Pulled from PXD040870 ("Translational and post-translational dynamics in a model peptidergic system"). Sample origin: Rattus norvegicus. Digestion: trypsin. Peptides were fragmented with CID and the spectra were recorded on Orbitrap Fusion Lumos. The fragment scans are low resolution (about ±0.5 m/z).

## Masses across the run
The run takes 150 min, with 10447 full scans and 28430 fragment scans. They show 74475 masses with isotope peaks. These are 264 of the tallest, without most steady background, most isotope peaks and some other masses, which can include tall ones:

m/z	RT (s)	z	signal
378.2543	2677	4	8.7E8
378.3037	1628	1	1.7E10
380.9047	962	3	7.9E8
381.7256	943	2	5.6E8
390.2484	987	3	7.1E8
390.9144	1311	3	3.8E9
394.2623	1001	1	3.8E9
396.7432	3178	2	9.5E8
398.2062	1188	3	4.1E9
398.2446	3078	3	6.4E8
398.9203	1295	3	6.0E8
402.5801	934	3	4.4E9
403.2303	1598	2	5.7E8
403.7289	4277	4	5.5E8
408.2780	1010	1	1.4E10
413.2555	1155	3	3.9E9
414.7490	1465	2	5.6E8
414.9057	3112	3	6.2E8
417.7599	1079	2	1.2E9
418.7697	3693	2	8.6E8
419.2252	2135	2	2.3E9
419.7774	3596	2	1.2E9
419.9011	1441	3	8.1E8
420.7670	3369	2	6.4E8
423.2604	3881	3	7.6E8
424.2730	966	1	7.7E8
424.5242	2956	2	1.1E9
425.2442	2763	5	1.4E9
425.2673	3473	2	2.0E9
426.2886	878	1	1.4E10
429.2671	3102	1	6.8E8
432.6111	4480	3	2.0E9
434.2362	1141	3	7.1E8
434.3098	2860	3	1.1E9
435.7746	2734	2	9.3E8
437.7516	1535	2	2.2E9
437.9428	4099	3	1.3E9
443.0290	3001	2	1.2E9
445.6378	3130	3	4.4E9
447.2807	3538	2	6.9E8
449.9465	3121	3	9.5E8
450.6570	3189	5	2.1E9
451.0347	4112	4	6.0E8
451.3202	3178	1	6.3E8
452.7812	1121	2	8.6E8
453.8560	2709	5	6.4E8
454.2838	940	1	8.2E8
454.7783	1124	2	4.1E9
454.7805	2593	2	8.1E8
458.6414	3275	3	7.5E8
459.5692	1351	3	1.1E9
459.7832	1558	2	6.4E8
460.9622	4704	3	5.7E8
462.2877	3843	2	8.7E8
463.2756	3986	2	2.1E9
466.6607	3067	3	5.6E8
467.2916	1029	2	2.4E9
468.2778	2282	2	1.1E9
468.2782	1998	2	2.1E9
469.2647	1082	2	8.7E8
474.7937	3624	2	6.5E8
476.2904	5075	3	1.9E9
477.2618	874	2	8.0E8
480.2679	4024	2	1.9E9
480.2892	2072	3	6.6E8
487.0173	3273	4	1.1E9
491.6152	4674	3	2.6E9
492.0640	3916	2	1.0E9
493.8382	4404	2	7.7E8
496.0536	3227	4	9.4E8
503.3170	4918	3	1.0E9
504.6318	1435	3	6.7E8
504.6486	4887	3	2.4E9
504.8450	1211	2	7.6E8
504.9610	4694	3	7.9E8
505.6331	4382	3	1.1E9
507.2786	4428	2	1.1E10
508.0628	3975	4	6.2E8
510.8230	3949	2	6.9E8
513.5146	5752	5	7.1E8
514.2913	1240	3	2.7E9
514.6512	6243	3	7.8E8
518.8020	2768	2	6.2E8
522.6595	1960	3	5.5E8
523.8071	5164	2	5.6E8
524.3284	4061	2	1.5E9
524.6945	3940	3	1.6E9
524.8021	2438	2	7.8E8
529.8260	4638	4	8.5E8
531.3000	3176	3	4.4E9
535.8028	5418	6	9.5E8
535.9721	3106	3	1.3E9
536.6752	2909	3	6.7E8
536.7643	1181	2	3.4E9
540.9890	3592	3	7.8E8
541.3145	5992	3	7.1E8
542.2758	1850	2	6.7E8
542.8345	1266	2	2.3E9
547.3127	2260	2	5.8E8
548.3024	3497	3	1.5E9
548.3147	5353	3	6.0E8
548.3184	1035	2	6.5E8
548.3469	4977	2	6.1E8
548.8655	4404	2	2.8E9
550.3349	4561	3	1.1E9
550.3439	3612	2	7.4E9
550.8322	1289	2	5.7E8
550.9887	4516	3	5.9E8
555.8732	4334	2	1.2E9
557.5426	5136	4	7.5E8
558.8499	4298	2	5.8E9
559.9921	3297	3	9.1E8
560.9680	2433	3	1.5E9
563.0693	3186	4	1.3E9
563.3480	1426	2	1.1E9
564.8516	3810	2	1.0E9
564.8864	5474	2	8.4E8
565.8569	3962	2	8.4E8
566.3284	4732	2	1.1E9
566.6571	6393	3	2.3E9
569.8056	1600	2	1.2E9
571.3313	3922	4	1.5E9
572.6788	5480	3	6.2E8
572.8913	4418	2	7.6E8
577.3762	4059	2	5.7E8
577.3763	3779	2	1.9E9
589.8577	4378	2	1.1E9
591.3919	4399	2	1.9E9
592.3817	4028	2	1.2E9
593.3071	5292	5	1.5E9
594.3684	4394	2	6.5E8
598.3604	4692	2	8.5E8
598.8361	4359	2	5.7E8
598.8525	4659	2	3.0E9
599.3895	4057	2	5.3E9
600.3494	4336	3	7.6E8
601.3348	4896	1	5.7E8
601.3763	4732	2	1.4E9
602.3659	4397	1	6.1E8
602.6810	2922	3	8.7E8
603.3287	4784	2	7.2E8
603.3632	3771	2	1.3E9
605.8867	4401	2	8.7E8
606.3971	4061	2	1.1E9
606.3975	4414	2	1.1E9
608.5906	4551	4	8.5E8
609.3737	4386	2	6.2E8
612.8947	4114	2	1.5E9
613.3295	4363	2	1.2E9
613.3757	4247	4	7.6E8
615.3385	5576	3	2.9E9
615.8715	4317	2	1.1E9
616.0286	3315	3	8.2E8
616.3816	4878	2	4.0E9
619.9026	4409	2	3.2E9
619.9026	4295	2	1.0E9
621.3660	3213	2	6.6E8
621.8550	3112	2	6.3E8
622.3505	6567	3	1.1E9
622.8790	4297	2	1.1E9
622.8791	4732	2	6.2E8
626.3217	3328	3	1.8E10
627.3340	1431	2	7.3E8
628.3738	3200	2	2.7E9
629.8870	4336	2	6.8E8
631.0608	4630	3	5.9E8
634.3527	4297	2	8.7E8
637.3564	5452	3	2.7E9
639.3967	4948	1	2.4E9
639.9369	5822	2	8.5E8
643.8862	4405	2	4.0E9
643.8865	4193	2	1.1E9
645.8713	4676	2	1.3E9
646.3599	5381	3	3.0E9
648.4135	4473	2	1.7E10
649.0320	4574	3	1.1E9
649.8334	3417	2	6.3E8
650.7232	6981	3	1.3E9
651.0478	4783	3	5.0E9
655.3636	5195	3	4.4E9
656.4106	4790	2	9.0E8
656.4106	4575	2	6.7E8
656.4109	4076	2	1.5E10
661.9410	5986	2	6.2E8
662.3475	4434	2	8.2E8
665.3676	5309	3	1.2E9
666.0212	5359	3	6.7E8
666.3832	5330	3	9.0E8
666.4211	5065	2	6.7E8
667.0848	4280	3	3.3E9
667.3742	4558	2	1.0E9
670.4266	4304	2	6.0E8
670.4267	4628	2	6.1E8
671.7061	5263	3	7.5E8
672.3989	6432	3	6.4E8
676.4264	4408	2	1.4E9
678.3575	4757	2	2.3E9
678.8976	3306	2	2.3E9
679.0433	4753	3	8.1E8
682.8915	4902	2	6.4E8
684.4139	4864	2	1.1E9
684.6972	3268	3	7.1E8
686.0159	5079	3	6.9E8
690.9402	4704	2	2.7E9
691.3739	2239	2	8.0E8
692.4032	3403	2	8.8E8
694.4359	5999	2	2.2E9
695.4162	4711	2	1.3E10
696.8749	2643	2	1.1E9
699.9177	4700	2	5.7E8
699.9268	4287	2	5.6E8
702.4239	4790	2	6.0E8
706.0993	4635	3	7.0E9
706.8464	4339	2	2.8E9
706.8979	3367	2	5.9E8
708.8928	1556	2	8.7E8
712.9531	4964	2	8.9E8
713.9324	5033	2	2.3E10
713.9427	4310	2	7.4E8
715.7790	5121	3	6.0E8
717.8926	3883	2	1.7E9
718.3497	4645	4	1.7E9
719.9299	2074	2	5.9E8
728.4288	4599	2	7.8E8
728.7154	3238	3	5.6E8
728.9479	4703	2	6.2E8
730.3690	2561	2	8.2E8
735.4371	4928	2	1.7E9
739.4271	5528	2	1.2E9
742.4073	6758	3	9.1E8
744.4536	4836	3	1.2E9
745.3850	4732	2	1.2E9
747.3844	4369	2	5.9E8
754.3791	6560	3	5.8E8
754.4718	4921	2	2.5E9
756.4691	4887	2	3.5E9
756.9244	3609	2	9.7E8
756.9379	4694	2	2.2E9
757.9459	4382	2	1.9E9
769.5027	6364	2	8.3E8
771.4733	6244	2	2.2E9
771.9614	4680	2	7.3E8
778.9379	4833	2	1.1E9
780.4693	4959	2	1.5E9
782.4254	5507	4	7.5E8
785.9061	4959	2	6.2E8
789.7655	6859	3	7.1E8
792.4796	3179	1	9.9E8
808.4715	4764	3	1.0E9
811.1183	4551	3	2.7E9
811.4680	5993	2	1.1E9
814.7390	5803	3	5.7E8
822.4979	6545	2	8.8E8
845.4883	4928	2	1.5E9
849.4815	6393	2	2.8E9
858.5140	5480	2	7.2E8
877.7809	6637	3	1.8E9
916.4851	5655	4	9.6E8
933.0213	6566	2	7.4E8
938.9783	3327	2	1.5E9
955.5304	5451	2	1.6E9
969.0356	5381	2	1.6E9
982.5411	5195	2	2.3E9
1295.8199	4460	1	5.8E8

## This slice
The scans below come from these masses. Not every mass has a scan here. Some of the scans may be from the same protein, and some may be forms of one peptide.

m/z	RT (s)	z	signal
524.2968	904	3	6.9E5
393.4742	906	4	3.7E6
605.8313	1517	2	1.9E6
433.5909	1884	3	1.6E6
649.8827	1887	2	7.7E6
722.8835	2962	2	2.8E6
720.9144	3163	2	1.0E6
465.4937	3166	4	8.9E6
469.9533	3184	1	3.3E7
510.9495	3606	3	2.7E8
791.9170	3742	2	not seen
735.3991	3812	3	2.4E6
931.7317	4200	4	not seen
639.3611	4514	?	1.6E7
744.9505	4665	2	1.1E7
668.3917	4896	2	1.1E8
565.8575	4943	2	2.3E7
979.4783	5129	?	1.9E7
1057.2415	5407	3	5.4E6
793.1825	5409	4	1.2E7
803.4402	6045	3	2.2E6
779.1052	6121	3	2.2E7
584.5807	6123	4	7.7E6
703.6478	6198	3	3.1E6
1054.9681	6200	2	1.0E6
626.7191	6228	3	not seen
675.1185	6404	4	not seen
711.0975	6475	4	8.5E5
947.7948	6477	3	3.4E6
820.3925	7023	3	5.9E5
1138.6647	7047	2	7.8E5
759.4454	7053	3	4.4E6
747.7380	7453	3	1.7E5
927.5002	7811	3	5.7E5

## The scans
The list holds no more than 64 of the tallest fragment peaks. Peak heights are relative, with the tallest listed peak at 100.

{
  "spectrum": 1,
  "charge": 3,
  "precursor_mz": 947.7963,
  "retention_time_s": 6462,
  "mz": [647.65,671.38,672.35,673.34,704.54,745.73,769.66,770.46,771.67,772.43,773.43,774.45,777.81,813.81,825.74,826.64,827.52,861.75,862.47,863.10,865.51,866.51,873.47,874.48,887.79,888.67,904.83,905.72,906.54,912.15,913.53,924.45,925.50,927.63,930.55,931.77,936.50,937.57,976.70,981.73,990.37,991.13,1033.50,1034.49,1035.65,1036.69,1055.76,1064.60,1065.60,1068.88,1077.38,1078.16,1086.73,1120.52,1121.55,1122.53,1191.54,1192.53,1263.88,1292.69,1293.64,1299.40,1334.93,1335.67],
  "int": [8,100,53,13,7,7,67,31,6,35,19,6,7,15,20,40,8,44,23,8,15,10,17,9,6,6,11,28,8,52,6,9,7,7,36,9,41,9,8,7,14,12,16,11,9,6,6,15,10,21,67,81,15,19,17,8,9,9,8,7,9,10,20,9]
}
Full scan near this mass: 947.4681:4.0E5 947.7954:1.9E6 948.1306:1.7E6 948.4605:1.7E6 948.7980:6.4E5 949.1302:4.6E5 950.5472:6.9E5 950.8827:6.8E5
Peptide call: [TMTpro]-PGC[Carbamidomethyl]FVAGADINMLASC[Carbamidomethyl]TTPQEAAR [high]
Assignments: {"y6+": 671.38, "y6+ isotope": 672.35, "b12++": 769.66, "y7+": 772.43, "y7+ isotope": 773.43, "b14++": 861.75, "b5+": 865.51, "b5+ isotope": 866.51, "y8+": 873.47, "y8+ isotope": 874.48, "b6+": 936.50, "b6+ isotope": 937.57, "y9+": 1033.50, "y9+ isotope": 1034.49, "b8+": 1064.60, "b8+ isotope": 1065.60, "y10+": 1120.52, "y10+ isotope": 1121.55, "y11+": 1191.54, "b10+": 1292.69}

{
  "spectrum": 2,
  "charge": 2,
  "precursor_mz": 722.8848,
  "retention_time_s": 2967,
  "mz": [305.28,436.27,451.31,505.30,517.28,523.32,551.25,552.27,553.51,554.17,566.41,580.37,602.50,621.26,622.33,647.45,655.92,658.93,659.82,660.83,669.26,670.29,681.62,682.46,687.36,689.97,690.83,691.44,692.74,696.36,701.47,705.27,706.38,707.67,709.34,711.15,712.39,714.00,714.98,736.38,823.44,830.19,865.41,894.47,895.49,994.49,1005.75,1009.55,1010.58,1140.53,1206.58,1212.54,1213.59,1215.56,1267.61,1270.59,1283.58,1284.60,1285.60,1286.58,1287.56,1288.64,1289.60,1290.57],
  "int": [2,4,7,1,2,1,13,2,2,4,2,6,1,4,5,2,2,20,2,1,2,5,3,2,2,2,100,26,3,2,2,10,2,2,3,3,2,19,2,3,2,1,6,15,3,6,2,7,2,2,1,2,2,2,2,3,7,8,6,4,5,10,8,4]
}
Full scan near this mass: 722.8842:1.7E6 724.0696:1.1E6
Peptide call: [TMTpro]-MDANEEK[TMTpro] [high]
Assignments: {"b1+": 436.27, "y1+": 451.31, "b2+": 551.25, "b2+ isotope": 552.27, "y2+": 580.37, "b3+": 622.33, "y3-H2O+": 691.44, "y3+": 709.34, "precursor-H2O++": 714.00, "b4+": 736.38, "y4+": 823.44, "b5+": 865.41, "y5+": 894.47, "y5+ isotope": 895.49, "b6+": 994.49, "y6+": 1009.55, "y6+ isotope": 1010.58}

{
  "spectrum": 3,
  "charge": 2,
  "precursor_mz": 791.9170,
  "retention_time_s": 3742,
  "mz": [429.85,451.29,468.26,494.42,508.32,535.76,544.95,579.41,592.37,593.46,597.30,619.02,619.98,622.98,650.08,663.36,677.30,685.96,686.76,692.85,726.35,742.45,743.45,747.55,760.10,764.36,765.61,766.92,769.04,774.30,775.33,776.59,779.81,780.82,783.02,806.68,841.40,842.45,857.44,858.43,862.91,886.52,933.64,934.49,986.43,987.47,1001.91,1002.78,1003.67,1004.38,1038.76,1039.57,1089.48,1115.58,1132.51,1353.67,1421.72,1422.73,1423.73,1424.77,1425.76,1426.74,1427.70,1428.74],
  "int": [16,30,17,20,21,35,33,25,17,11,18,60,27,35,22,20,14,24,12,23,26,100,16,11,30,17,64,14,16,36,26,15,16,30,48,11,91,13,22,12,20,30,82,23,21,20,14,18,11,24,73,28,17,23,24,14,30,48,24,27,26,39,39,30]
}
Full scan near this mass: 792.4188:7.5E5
Peptide call: [TMTpro]-YEEDYQK[TMTpro] [high]
Assignments: {"y1+": 451.29, "b1+": 468.26, "y2+": 579.41, "b2+": 597.30, "b3+": 726.35, "y3+": 742.45, "y3+ isotope": 743.45, "precursor-H2O++": 783.02, "b4+": 841.40, "b4+ isotope": 842.45, "y4+": 857.44, "y4+ isotope": 858.43, "y5+ or b5-H2O+": 986.43, "b5+": 1004.38, "y6+": 1115.58, "b6+": 1132.51}

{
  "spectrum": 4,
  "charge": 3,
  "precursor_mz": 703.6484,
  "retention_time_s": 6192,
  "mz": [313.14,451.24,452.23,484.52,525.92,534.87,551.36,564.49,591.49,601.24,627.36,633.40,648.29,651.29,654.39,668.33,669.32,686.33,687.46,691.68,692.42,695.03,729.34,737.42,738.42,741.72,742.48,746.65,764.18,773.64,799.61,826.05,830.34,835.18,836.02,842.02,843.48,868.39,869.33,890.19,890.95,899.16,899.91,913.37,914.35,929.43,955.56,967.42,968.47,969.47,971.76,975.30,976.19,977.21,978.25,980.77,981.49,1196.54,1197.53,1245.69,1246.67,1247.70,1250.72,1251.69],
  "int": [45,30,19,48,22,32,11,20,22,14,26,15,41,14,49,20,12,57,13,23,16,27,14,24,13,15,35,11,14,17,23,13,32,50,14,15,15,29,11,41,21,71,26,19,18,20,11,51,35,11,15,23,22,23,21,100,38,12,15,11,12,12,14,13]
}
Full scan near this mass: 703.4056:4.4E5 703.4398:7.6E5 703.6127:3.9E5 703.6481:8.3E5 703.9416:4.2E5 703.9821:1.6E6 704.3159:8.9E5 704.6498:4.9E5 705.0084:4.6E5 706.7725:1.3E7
Peptide call: [TMTpro]-DMGEMVTQGQTDAQYM [fairly high]
Assignments: {"y2+": 313.14, "b7++": 534.87, "b2+": 551.36, "b9++ or y5+": 627.36, "b10++": 691.68, "b4+": 737.42, "b4+ isotope": 738.42, "b12++": 799.61, "b13-H2O++": 826.05, "b13++": 835.18, "b5+": 868.39, "b5+ isotope": 869.33, "b14-H2O++": 890.19, "b14++": 899.16, "y8+": 913.37, "b6+": 967.42, "b6+ isotope": 968.47, "b15++": 980.77, "b8+": 1196.54}

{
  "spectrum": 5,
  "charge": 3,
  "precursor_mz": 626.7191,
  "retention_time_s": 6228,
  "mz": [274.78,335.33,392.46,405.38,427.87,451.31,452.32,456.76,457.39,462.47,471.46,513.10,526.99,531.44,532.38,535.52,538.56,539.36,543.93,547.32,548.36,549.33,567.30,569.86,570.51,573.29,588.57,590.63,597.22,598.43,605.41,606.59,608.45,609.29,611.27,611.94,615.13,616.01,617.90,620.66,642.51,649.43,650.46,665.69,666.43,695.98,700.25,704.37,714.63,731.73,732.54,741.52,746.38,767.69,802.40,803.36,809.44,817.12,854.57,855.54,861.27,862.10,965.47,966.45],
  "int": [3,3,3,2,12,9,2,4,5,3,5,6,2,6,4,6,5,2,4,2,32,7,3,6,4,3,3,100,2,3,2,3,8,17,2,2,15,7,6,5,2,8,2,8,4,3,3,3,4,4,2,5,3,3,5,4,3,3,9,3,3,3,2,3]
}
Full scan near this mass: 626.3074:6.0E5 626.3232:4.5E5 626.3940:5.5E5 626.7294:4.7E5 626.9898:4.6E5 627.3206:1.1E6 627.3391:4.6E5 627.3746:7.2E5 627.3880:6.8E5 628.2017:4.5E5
Peptide call: [TMTpro]-IIPLISQC[Carbamidomethyl]TPK[TMTpro] [high]
Assignments: {"b5++": 427.87, "y1+": 451.31, "y1+ isotope": 452.32, "y2+": 548.36, "y2+ isotope": 549.33, "b8++": 615.13, "y3+": 649.43, "y3+ isotope": 650.46, "b4+": 741.52, "y4+": 809.44, "b5+": 854.57, "b5+ isotope": 855.54}

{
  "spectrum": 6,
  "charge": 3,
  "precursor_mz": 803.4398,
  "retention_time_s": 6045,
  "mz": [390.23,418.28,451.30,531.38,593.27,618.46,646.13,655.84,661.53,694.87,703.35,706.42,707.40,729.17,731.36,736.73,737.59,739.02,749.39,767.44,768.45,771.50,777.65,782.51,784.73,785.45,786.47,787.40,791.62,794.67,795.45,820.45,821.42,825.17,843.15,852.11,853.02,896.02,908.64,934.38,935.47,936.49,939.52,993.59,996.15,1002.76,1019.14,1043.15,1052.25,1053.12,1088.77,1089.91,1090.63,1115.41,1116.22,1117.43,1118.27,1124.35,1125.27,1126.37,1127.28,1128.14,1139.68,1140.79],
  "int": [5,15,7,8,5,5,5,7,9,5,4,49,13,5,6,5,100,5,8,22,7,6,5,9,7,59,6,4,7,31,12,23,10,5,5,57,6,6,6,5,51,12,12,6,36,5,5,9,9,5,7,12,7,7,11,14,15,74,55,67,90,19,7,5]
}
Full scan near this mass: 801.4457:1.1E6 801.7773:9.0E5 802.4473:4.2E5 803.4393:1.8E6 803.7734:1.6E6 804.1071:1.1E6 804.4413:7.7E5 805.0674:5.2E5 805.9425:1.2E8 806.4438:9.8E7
Peptide call: [TMTpro]-ILSSDDYGK[TMTpro]DLTSVMR [high]
Assignments: {"a1+": 390.23, "b1+": 418.28, "b2+": 531.38, "y5+": 593.27, "y9++": 655.84, "y6+": 706.42, "y6+ isotope": 707.40, "y10++": 737.59, "b9-H2O++": 785.45, "b9++": 794.67, "b5+": 820.45, "y7+": 821.42, "b10++": 852.11, "y13++": 896.02, "b11++": 908.64, "b6+": 935.47, "b6+ isotope": 936.49, "y14++": 939.52, "y15++": 996.15, "b13++": 1002.76, "b14-H2O++": 1043.15, "b14++": 1052.25, "b15++": 1117.43}

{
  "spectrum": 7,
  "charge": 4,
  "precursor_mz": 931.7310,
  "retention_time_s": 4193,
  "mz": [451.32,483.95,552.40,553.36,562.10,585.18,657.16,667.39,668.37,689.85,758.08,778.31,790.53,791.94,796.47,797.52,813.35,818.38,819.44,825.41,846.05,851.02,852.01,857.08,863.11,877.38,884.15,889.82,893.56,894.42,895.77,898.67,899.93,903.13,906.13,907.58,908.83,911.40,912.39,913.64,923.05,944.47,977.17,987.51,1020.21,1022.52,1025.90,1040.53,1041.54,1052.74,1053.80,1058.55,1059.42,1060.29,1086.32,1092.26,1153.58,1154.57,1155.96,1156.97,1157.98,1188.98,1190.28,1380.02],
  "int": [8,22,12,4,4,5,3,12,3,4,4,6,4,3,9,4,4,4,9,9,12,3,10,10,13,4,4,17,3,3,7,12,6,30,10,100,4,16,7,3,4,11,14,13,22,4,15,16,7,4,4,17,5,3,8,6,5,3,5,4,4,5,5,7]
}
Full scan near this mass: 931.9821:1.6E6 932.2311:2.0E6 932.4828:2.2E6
Peptide call: [TMTpro]-K[TMTpro]NDGVK[TMTpro]ESSES[Phospho]TNTTIEDEDTK[TMTpro] [very low] / [TMTpro]-K[TMTpro]NDGVK[TMTpro]ES[Phospho]SESTNTTIEDEDTK[TMTpro] [very low] / [TMTpro]-K[TMTpro]NDGVK[TMTpro]ESSEST[Phospho]NTTIEDEDTK[TMTpro] [very low] / [TMTpro]-K[TMTpro]NDGVK[TMTpro]ESS[Phospho]ESTNTTIEDEDTK[TMTpro] [very low]
Too few site-determining ions to place the modification firmly.
Assignments (first sequence): {"y1+": 451.32, "b3++": 483.95, "y2+": 552.40, "y2+ isotope": 553.36, "y3+": 667.39, "y3+ isotope": 668.37, "y4+": 796.47, "y4+ isotope": 797.52, "b15-H3PO4+++": 825.41, "y5-H2O+": 893.56, "y5-NH3+": 894.42, "b17-H3PO4+++": 906.13, "precursor-H3PO4++++": 907.58, "y5+": 911.40, "y5+ isotope": 912.39, "b18-H3PO4+++": 944.47, "b18+++ or y14++": 977.17, "b19-H3PO4+++": 987.51, "b19+++": 1020.21, "y6-H2O+": 1022.52, "y6+": 1040.53, "y6+ isotope": 1041.54, "b20+++": 1058.55, "y7+": 1153.58, "y7+ isotope": 1154.57}

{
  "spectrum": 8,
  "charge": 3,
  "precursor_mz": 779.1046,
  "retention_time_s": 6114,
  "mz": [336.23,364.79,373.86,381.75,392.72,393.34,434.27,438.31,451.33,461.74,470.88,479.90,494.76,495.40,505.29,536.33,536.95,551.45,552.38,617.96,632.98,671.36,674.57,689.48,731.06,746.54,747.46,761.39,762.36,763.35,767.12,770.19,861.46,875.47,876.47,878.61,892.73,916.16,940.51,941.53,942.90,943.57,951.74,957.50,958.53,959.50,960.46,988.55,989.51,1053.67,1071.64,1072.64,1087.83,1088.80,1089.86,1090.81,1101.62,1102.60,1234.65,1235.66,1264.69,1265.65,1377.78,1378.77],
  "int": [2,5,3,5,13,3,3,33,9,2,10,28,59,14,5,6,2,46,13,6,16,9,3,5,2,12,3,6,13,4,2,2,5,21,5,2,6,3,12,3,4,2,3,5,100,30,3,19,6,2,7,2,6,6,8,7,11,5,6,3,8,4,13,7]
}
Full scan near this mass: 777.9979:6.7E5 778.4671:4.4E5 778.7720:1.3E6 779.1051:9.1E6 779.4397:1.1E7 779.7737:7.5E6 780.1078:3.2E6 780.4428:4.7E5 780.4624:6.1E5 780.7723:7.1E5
Peptide call: [TMTpro]-EAPC[Carbamidomethyl]ILIYIPDGHTK[TMTpro] [high]
Assignments: {"y4++": 373.86, "b5++": 438.31, "y1+": 451.33, "y6++": 479.90, "b6++": 494.76, "b2+": 505.29, "y7++": 536.33, "b7++": 551.45, "y2+": 552.38, "y8++": 617.96, "b8++": 632.98, "y3-H2O+": 671.36, "y9++": 674.57, "y3+": 689.48, "y10++": 731.06, "y4+": 746.54, "y4+ isotope": 747.46, "b4+": 762.36, "b4+ isotope": 763.35, "y5+": 861.46, "b5+": 875.47, "b5+ isotope": 876.47, "b13++": 892.73, "y13++": 916.16, "y6-H2O+": 940.51, "y14++": 951.74, "y6+": 958.53, "y6+ isotope": 959.50, "b6+": 988.55, "b6+ isotope": 989.51, "y7+": 1071.64, "y7+ isotope": 1072.64, "b7+": 1101.62, "b7+ isotope": 1102.60, "y8+": 1234.65, "y8+ isotope": 1235.66, "b8+": 1264.69, "b8+ isotope": 1265.65, "b9+": 1377.78, "b9+ isotope": 1378.77}

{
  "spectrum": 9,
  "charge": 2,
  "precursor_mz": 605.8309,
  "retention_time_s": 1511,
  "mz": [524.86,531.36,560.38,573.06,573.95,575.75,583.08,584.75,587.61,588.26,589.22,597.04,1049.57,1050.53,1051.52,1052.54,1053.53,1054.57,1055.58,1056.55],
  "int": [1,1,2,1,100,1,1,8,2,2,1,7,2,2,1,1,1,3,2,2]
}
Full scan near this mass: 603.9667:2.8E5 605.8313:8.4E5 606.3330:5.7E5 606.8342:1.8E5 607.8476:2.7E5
Peptide call: [TMTpro]-AQM[Oxidation]GSAGLR [low]
Assignments: {"precursor-H2O++": 597.04}

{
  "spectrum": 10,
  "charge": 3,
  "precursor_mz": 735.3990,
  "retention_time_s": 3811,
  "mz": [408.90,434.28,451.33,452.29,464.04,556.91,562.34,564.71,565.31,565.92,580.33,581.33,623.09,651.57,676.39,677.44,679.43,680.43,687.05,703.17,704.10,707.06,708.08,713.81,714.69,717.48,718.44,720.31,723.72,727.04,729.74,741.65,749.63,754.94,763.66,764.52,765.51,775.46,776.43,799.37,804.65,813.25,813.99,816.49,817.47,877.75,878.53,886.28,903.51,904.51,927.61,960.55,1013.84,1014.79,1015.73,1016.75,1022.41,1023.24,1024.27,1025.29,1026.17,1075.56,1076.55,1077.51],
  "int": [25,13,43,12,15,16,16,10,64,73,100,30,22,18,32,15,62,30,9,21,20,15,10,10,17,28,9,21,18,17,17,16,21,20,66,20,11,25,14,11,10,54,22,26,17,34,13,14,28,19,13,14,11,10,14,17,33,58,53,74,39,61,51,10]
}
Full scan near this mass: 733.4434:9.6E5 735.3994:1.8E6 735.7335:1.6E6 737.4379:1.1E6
Peptide call: [TMTpro]-ELEVQGN[Deamidated]GQQHVEK[TMTpro] [high]
Assignments: {"y4++": 408.90, "b1+": 434.28, "y1+": 451.33, "y1+ isotope": 452.29, "y2-H2O+": 562.34, "y7++": 565.31, "y2+": 580.33, "y2+ isotope": 581.33, "y8++": 623.09, "y9++": 651.57, "b3+": 676.39, "b3+ isotope": 677.44, "y3+": 679.43, "y3+ isotope": 680.43, "precursor-H2O+++": 729.74, "b11++": 763.66, "b4+": 775.46, "b4+ isotope": 776.43, "b12++": 813.25, "y4+": 816.49, "y4+ isotope": 817.47, "b13++": 877.75, "b5+": 903.51, "b5+ isotope": 904.51, "b6+": 960.55, "b7+": 1075.56, "b7+ isotope": 1076.55}

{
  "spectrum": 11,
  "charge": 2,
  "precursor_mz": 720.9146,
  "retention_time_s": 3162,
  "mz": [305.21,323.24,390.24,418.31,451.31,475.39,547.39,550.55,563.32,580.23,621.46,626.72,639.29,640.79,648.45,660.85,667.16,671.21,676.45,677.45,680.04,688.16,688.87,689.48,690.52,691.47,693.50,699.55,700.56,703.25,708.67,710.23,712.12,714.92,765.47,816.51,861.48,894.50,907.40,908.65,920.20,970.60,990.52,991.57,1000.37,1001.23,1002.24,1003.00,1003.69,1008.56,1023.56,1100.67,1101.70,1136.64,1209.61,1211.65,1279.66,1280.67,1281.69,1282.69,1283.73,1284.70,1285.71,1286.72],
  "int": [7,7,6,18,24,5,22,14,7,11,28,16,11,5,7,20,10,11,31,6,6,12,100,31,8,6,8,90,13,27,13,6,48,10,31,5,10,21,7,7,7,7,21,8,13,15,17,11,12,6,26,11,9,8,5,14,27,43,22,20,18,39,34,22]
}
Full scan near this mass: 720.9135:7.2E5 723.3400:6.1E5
Peptide call: [TMTpro]-LEEGQEK[TMTpro] [high]
Assignments: {"a1+": 390.24, "b1+": 418.31, "y1+": 451.31, "b2+": 547.39, "y2-NH3+": 563.32, "a3+": 648.45, "b3+": 676.45, "b3+ isotope": 677.45, "precursor-H2O++": 712.12, "y4+": 765.47, "b5+": 861.48, "y5+": 894.50, "b6+": 990.52, "b6+ isotope": 991.57, "y6+": 1023.56}

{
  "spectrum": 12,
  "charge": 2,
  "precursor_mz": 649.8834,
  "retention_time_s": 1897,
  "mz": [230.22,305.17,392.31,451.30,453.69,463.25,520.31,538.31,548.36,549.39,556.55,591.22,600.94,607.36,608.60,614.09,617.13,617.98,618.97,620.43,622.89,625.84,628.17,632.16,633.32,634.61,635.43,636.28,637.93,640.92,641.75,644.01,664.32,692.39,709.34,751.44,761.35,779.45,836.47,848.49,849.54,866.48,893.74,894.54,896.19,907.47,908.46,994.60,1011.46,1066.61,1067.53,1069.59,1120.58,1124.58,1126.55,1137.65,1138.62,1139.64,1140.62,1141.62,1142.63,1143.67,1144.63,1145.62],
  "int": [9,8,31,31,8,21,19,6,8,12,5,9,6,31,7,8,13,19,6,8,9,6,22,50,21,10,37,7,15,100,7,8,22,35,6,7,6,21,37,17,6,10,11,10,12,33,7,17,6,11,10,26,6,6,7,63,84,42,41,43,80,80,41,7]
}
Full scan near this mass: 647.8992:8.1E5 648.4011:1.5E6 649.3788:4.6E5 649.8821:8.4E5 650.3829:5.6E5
Peptide call: [TMTpro]-SAGSGPSK[TMTpro] [high]
Assignments: {"b1+": 392.31, "y1+": 451.30, "b2+": 463.25, "b3+": 520.31, "y2+": 538.31, "b4+": 607.36, "y3+": 635.43, "y3+ isotope": 636.28, "precursor-H2O++": 640.92, "b5+": 664.32, "y4+": 692.39, "y5+": 779.45, "y6+": 836.47, "b7+": 848.49, "b7+ isotope": 849.54, "y7+": 907.47, "y7+ isotope": 908.46}

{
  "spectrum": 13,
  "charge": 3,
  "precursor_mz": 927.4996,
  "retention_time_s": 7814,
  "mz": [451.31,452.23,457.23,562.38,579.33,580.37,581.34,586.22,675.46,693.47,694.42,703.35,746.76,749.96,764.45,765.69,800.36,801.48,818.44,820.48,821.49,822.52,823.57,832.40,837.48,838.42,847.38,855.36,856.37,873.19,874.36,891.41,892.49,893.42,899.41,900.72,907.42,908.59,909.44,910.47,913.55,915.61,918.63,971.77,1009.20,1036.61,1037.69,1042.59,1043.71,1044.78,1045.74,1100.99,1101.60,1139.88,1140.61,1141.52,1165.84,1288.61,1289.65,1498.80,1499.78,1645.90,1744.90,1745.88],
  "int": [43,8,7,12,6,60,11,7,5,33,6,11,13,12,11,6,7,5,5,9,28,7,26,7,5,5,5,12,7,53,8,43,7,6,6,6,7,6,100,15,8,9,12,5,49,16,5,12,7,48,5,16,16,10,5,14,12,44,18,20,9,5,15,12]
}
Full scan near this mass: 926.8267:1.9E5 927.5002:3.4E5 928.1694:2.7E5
Peptide call: [TMTpro]-LGVEN[Deamidated]C[Carbamidomethyl]YFPIFVSQGALEK[TMTpro] [fairly high]
Assignments: {"y1+": 451.31, "y1+ isotope": 452.23, "b2-H2O+": 457.23, "y2-H2O+": 562.38, "y2+": 580.37, "y2+ isotope": 581.34, "y3+": 693.47, "y3+ isotope": 694.42, "b4+": 703.35, "y11++": 746.76, "b10++": 749.96, "y4+": 764.45, "b5-H2O+": 800.36, "b5+": 818.44, "y12++": 820.48, "y5+": 821.49, "y5+ isotope": 822.52, "b11++": 823.57, "b12++": 873.19, "b13-H2O++": 907.42, "b15++": 1009.20, "y7+": 1036.61, "y7+ isotope": 1037.69, "b16++": 1044.78, "b17++": 1100.99, "b7+": 1141.52, "b18++": 1165.84, "b8+": 1288.61, "b8+ isotope": 1289.65, "b10+": 1498.80, "b10+ isotope": 1499.78, "b11+": 1645.90, "b12+": 1744.90, "b12+ isotope": 1745.88}

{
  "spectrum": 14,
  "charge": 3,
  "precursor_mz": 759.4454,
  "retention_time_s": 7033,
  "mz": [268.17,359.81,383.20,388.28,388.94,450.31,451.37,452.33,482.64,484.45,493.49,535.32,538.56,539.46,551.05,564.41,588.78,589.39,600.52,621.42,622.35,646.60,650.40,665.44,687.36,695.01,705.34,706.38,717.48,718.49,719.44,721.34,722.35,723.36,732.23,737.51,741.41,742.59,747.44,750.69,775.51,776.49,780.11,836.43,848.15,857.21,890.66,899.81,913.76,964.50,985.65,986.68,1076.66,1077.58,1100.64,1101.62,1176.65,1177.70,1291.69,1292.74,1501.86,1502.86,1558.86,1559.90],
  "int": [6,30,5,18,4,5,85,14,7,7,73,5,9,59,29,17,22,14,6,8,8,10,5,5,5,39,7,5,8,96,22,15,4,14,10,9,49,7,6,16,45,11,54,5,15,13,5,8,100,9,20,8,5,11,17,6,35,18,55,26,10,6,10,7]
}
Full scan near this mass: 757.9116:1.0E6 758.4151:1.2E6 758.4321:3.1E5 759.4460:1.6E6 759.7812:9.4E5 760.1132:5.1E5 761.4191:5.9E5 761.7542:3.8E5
Peptide call: [TMTpro]-M[Oxidation]GLVDQLVDPLGPGIK[TMTpro] [high]
Assignments: {"y4++": 359.81, "y5++": 388.28, "y1+": 451.37, "y7++": 493.49, "b7++": 539.46, "y8++": 551.05, "y2+": 564.41, "b8++": 588.78, "y9++": 600.52, "y3+": 621.42, "b3+": 622.35, "b9++": 646.60, "b10++": 695.01, "y4+": 718.49, "y4+ isotope": 719.44, "b4+": 721.34, "b4+ isotope": 722.35, "y5+": 775.51, "y5+ isotope": 776.49, "b12++": 780.11, "b5+": 836.43, "b14-H2O++": 848.15, "b14++": 857.21, "b15++": 913.76, "b6+": 964.50, "y7+": 985.65, "y7+ isotope": 986.68, "b7+": 1077.58, "y8+": 1100.64, "y8+ isotope": 1101.62, "b8+": 1176.65, "b8+ isotope": 1177.70, "b9+": 1291.69, "b9+ isotope": 1292.74, "b11+": 1501.86, "b11+ isotope": 1502.86, "b12+": 1558.86, "b12+ isotope": 1559.90}

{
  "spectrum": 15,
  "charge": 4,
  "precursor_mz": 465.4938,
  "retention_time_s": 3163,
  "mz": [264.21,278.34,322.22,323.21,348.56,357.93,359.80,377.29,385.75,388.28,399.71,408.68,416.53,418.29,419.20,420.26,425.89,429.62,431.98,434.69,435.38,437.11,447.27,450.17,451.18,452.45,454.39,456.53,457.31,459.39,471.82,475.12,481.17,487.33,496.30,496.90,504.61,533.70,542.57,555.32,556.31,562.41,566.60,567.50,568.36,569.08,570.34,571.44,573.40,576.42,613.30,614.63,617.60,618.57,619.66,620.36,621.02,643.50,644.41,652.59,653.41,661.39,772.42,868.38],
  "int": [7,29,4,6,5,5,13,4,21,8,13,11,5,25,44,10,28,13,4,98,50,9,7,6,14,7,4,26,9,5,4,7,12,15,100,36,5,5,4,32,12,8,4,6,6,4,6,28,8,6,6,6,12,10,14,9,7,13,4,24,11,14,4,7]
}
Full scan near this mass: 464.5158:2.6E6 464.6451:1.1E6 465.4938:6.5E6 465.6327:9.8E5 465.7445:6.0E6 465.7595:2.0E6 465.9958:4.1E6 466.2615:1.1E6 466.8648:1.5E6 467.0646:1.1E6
Peptide call: [TMTpro]-LHYGTDPGTGHPFR [high]
Assignments: {"b2++": 278.34, "y2+": 322.22, "b3++": 359.80, "b1+": 418.29, "y3+": 419.20, "y3+ isotope": 420.26, "y8-H2O++": 425.89, "y8++": 434.69, "b11+++ or y13+++": 481.17, "b6++": 496.30, "b2+": 555.32, "y11++": 571.44, "b8++": 573.40, "y5+": 613.30, "b10-H2O++": 643.50, "y8+": 868.38}

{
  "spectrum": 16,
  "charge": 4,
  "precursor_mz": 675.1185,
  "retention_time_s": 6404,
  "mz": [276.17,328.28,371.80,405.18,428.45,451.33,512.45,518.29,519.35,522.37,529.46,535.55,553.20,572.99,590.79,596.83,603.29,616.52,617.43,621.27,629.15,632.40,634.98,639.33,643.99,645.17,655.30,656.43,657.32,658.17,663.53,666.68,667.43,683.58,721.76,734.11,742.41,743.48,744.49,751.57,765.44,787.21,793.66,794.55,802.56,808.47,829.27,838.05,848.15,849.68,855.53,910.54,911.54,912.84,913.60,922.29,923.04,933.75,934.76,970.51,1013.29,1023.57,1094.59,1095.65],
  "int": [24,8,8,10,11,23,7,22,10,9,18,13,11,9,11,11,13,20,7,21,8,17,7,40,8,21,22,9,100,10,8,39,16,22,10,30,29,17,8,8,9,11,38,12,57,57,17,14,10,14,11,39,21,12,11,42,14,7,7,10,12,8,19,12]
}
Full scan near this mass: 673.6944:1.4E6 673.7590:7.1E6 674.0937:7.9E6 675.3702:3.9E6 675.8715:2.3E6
Peptide call: [TMTpro]-LTLYDIAHTPGVAADLSHIETR [high]
Assignments: {"y2+": 276.17, "y5++": 328.28, "y6++": 371.80, "y3+": 405.18, "y7++": 428.45, "y4+": 518.29, "b8++": 616.52, "b3+": 632.40, "y5+": 655.30, "y5+ isotope": 656.43, "b9++": 666.68, "y13++": 683.58, "y14++": 734.11, "y6+": 742.41, "y6+ isotope": 743.48, "b12++": 793.66, "y15++": 802.56, "b20+++": 808.47, "y16++": 838.05, "y7+ or b14-H2O++": 855.53, "b5+": 910.54, "b5+ isotope": 911.54, "b15++": 922.29, "y8+": 970.51, "b17-H2O++": 1013.29, "b6+": 1023.57, "b7+": 1094.59, "b7+ isotope": 1095.65}

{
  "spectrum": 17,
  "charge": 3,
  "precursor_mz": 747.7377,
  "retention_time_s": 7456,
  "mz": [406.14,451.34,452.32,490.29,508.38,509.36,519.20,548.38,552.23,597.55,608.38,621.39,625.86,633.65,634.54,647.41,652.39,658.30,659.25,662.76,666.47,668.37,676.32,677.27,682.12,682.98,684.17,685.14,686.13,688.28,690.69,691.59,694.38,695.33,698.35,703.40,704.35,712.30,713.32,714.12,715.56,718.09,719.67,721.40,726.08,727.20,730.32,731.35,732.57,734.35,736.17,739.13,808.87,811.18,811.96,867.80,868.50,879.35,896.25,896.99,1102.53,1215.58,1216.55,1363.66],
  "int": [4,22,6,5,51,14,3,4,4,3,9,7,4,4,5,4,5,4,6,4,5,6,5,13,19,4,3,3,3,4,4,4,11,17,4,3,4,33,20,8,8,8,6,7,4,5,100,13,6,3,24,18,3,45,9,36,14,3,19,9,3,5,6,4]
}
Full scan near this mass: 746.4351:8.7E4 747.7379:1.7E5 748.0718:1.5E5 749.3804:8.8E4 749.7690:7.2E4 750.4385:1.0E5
Peptide call: [TMTpro]-FTEEYQLFEELGK[TMTpro] [high]
Assignments: {"y1+": 451.34, "y2-H2O+": 490.29, "y2+": 508.38, "y2+ isotope": 509.36, "b7++": 608.38, "y3+": 621.39, "y8++": 634.54, "b8++ or b3+": 682.12, "b10++": 811.18, "b11++": 867.80, "y5+": 879.35, "b12++": 896.25, "b6+": 1102.53, "b7+": 1215.58}

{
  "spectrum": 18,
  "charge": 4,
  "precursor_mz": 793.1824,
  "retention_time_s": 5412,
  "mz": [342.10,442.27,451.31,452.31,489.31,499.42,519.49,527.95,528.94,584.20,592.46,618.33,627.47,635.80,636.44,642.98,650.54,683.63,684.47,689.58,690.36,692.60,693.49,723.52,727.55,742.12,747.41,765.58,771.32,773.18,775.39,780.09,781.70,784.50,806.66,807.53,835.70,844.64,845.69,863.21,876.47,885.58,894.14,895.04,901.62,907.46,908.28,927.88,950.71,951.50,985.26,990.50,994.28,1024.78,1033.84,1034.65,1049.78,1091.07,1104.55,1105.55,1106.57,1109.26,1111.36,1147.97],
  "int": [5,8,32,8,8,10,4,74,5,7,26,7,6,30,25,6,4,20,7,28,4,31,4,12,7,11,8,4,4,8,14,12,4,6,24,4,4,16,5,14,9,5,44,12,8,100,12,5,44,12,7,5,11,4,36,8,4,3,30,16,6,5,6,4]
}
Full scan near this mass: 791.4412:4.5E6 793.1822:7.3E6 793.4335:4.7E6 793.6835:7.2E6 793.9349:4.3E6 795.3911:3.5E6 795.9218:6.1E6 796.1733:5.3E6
Peptide call: [TMTpro]-AIEEEGGNPDEIEVISEGNK[TMTpro]K[TMTpro] [high]
Assignments: {"y1+": 451.31, "y1+ isotope": 452.31, "b2+": 489.31, "y3++": 499.42, "y4++": 527.95, "b3+": 618.33, "y6++": 635.80, "y13+++": 689.58, "y7++": 692.60, "b11++": 723.52, "y8++": 742.12, "b4+": 747.41, "b12++": 780.09, "y9++": 806.66, "b13++": 844.64, "y10++": 863.21, "b5+": 876.47, "b14++": 894.14, "b15++": 950.71, "b7+": 990.50, "b16++": 994.28, "y13++": 1033.84, "b8+": 1104.55, "b8+ isotope": 1105.55}

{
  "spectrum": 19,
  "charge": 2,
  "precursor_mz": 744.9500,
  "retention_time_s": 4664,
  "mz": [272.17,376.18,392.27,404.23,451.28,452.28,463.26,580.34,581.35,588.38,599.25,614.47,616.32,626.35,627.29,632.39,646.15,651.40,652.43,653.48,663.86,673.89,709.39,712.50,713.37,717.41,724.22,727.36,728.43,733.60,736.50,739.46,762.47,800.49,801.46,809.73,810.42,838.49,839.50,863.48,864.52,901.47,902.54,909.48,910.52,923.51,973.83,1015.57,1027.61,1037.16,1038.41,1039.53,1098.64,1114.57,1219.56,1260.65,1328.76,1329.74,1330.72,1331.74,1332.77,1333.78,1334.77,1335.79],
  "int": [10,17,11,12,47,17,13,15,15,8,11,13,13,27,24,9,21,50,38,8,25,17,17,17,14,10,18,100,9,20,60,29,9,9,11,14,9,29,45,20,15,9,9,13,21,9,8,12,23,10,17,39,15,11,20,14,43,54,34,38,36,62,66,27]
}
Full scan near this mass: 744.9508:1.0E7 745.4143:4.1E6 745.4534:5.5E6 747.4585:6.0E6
Peptide call: [TMTpro]-AVLTGEYK[TMTpro] [low]
Assignments: {"b1+": 376.18, "y1+": 451.28, "y1+ isotope": 452.28, "b3+": 588.38, "y2+": 614.47, "y4+": 800.49, "y5+": 901.47, "b7+": 1038.41}

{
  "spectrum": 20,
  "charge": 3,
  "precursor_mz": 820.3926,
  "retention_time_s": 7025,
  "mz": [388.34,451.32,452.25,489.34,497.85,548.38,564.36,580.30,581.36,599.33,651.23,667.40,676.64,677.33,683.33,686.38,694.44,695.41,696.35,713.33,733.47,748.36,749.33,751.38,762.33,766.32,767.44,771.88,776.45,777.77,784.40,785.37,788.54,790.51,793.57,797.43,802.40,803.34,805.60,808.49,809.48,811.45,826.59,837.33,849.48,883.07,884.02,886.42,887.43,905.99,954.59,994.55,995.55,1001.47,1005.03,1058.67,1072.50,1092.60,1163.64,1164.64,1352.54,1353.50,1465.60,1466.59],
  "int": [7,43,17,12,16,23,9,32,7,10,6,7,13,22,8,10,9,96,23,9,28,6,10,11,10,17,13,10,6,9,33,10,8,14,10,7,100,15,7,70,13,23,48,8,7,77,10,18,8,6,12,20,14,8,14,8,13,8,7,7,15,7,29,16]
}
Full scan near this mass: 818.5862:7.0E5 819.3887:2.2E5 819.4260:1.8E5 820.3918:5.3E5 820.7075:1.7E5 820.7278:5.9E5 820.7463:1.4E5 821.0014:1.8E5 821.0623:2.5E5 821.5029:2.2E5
Peptide call: [TMTpro]-M[Oxidation]FSEADAC[Trioxidation]ELWIDEK[TMTpro] [fairly high]
Assignments: {"y1+": 451.32, "y5++": 497.85, "y2+": 580.30, "b2+": 599.33, "b9++": 676.64, "b3+": 686.38, "y8++": 694.44, "y3+": 695.41, "y3+ isotope": 696.35, "b10++": 733.47, "y4-H2O+": 790.51, "b4-H2O+": 797.43, "y4+": 808.49, "y4+ isotope": 809.48, "b11++": 826.59, "b12++": 883.07, "b5+": 886.42, "y5+": 994.55, "y5+ isotope": 995.55, "b6+": 1001.47, "b7+": 1072.50, "b9+": 1352.54, "b9+ isotope": 1353.50, "b10+": 1465.60, "b10+ isotope": 1466.59}

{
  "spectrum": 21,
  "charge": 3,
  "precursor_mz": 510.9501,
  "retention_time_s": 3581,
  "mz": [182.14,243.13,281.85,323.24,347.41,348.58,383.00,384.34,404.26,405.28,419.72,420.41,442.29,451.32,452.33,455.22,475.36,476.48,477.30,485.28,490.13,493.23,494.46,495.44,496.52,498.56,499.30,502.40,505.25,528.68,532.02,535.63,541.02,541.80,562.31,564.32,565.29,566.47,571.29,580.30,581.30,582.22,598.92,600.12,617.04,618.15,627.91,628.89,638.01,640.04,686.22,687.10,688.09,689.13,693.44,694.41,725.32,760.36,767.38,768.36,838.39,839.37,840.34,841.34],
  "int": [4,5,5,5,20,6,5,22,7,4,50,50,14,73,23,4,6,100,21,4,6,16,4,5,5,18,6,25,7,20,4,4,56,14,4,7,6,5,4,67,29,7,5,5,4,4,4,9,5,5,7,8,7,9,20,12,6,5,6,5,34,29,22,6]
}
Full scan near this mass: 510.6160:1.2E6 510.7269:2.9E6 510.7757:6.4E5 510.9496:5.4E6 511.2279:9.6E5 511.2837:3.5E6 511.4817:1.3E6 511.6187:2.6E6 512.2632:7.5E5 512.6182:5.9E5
Peptide call: [TMTpro]-M[Oxidation]QLEEEK[TMTpro] [medium] / [TMTpro]-EDM[Oxidation]AALEK[TMTpro] [very low]
The evidence is split between these peptides.
Assignments (first sequence): {"b3++": 347.41, "y4++": 419.72, "y1+": 451.32, "y5++ or b5++": 476.48, "b6++": 541.02, "y2+ or b2+": 580.30, "b3+": 693.44, "b3+ isotope": 694.41, "y4+": 838.39}

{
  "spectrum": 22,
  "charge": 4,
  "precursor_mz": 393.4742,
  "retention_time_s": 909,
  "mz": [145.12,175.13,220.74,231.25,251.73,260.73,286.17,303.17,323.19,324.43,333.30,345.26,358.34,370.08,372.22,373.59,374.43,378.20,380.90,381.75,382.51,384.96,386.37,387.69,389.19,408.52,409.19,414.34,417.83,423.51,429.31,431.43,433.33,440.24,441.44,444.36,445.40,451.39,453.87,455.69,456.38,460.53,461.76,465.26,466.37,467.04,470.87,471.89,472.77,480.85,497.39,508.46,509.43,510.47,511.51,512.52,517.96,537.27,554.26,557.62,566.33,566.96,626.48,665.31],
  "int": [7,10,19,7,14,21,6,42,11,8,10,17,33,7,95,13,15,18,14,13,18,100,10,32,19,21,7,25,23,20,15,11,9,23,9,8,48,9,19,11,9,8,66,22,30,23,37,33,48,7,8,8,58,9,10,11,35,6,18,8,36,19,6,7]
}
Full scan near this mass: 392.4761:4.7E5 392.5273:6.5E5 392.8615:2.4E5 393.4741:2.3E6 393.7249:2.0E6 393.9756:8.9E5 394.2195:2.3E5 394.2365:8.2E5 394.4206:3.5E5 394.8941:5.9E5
Peptide call: [TMTpro]-RVETVQNHQR [high]
Assignments: {"y1+": 175.13, "b1++": 231.25, "y2-NH3+": 286.17, "y2+": 303.17, "b3++": 345.26, "precursor-H2O++++": 389.19, "y3+": 440.24, "y3+ isotope": 441.44, "b5++": 445.40, "b9+++": 466.37, "y8-H2O++": 497.39, "b6++": 509.43, "y4-NH3+": 537.27, "y4+": 554.26, "b7++": 566.33, "y5-NH3+": 665.31}

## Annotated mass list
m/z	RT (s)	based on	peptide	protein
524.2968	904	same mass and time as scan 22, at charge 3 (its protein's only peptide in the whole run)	[TMTpro]-RVETVQNHQR	Ift81 (rests on one peptide)
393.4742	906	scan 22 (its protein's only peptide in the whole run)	[TMTpro]-RVETVQNHQR	Ift81 (rests on one peptide)
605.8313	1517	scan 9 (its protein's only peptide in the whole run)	[TMTpro]-AQM[Oxidation]GSAGLR (uncertain)	Atp2c1, if the peptide is right (rests on one peptide)
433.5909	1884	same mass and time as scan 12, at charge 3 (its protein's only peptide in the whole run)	[TMTpro]-SAGSGPSK[TMTpro]	Ubap2 (rests on one peptide)
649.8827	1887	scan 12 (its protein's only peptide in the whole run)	[TMTpro]-SAGSGPSK[TMTpro]	Ubap2 (rests on one peptide)
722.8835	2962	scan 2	[TMTpro]-MDANEEK[TMTpro]	Sptbn1
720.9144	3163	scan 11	[TMTpro]-LEEGQEK[TMTpro]	Plin3
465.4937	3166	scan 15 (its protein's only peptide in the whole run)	[TMTpro]-LHYGTDPGTGHPFR	FAD synthase (A6J6F7) (rests on one peptide)
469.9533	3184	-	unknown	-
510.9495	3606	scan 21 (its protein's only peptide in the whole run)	[TMTpro]-M[Oxidation]QLEEEK[TMTpro] (uncertain)	Mrtfb, if the peptide is right (rests on one peptide)
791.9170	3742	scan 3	[TMTpro]-YEEDYQK[TMTpro]	Sptbn1
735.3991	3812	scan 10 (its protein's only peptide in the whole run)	[TMTpro]-ELEVQGN[Deamidated]GQQHVEK[TMTpro]	Plxna2 (rests on one peptide)
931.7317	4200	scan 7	[TMTpro]-K[TMTpro]NDGVK[TMTpro]ESSES[Phospho]TNTTIEDEDTK[TMTpro] (only a guess)	Camk2a, if the peptide is right
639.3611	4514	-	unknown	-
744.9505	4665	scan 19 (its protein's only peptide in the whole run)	[TMTpro]-AVLTGEYK[TMTpro] (uncertain)	Tnks, if the peptide is right (rests on one peptide)
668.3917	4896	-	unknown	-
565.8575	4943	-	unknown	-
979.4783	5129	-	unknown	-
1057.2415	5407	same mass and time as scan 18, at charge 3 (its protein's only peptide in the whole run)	[TMTpro]-AIEEEGGNPDEIEVISEGNK[TMTpro]K[TMTpro]	Safb (rests on one peptide)
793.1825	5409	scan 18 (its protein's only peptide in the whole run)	[TMTpro]-AIEEEGGNPDEIEVISEGNK[TMTpro]K[TMTpro]	Safb (rests on one peptide)
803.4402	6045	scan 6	[TMTpro]-ILSSDDYGK[TMTpro]DLTSVMR	Sptbn1
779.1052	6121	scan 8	[TMTpro]-EAPC[Carbamidomethyl]ILIYIPDGHTK[TMTpro]	Eprs1
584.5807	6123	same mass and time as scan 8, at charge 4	[TMTpro]-EAPC[Carbamidomethyl]ILIYIPDGHTK[TMTpro]	Eprs1
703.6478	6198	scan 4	[TMTpro]-DMGEMVTQGQTDAQYM	Sptbn1
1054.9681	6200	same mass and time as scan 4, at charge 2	[TMTpro]-DMGEMVTQGQTDAQYM	Sptbn1
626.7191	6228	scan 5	[TMTpro]-IIPLISQC[Carbamidomethyl]TPK[TMTpro]	Mdh2
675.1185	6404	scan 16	[TMTpro]-LTLYDIAHTPGVAADLSHIETR	Mdh2
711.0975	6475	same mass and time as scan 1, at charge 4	[TMTpro]-PGC[Carbamidomethyl]FVAGADINMLASC[Carbamidomethyl]TTPQEAAR	Hadha
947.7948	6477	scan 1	[TMTpro]-PGC[Carbamidomethyl]FVAGADINMLASC[Carbamidomethyl]TTPQEAAR	Hadha
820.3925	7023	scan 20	[TMTpro]-M[Oxidation]FSEADAC[Trioxidation]ELWIDEK[TMTpro]	Sptbn1
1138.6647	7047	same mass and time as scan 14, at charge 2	[TMTpro]-M[Oxidation]GLVDQLVDPLGPGIK[TMTpro]	Hadha
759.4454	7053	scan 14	[TMTpro]-M[Oxidation]GLVDQLVDPLGPGIK[TMTpro]	Hadha
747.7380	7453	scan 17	[TMTpro]-FTEEYQLFEELGK[TMTpro]	Camk2a
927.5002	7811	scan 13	[TMTpro]-LGVEN[Deamidated]C[Carbamidomethyl]YFPIFVSQGALEK[TMTpro]	Eprs1

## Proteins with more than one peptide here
- Scans 1 and 14: 2 peptides of Trifunctional enzyme subunit alpha, mitochondrial (Hadha, Q64428). These scans cover residues 95-118 and 215-230 of its 763 residues.
- Scans 2, 3, 4, 6 and 20: 5 peptides of Spectrin beta chain (Sptbn1, A6JQC5). These scans cover residues 660-675, 854-868, 1114-1120, 1123-1138 and 1218-1224 of its 2363 residues.
- Scans 5 and 16: 2 peptides of Malate dehydrogenase, mitochondrial (Mdh2, P04636). These scans cover residues 53-74 and 205-215 of its 338 residues.
- Scans 8 and 13: 2 peptides of Bifunctional glutamate/proline--tRNA ligase (Eprs1, A0A8I6GJ92). These scans cover residues 701-715 and 1078-1096 of its 1519 residues.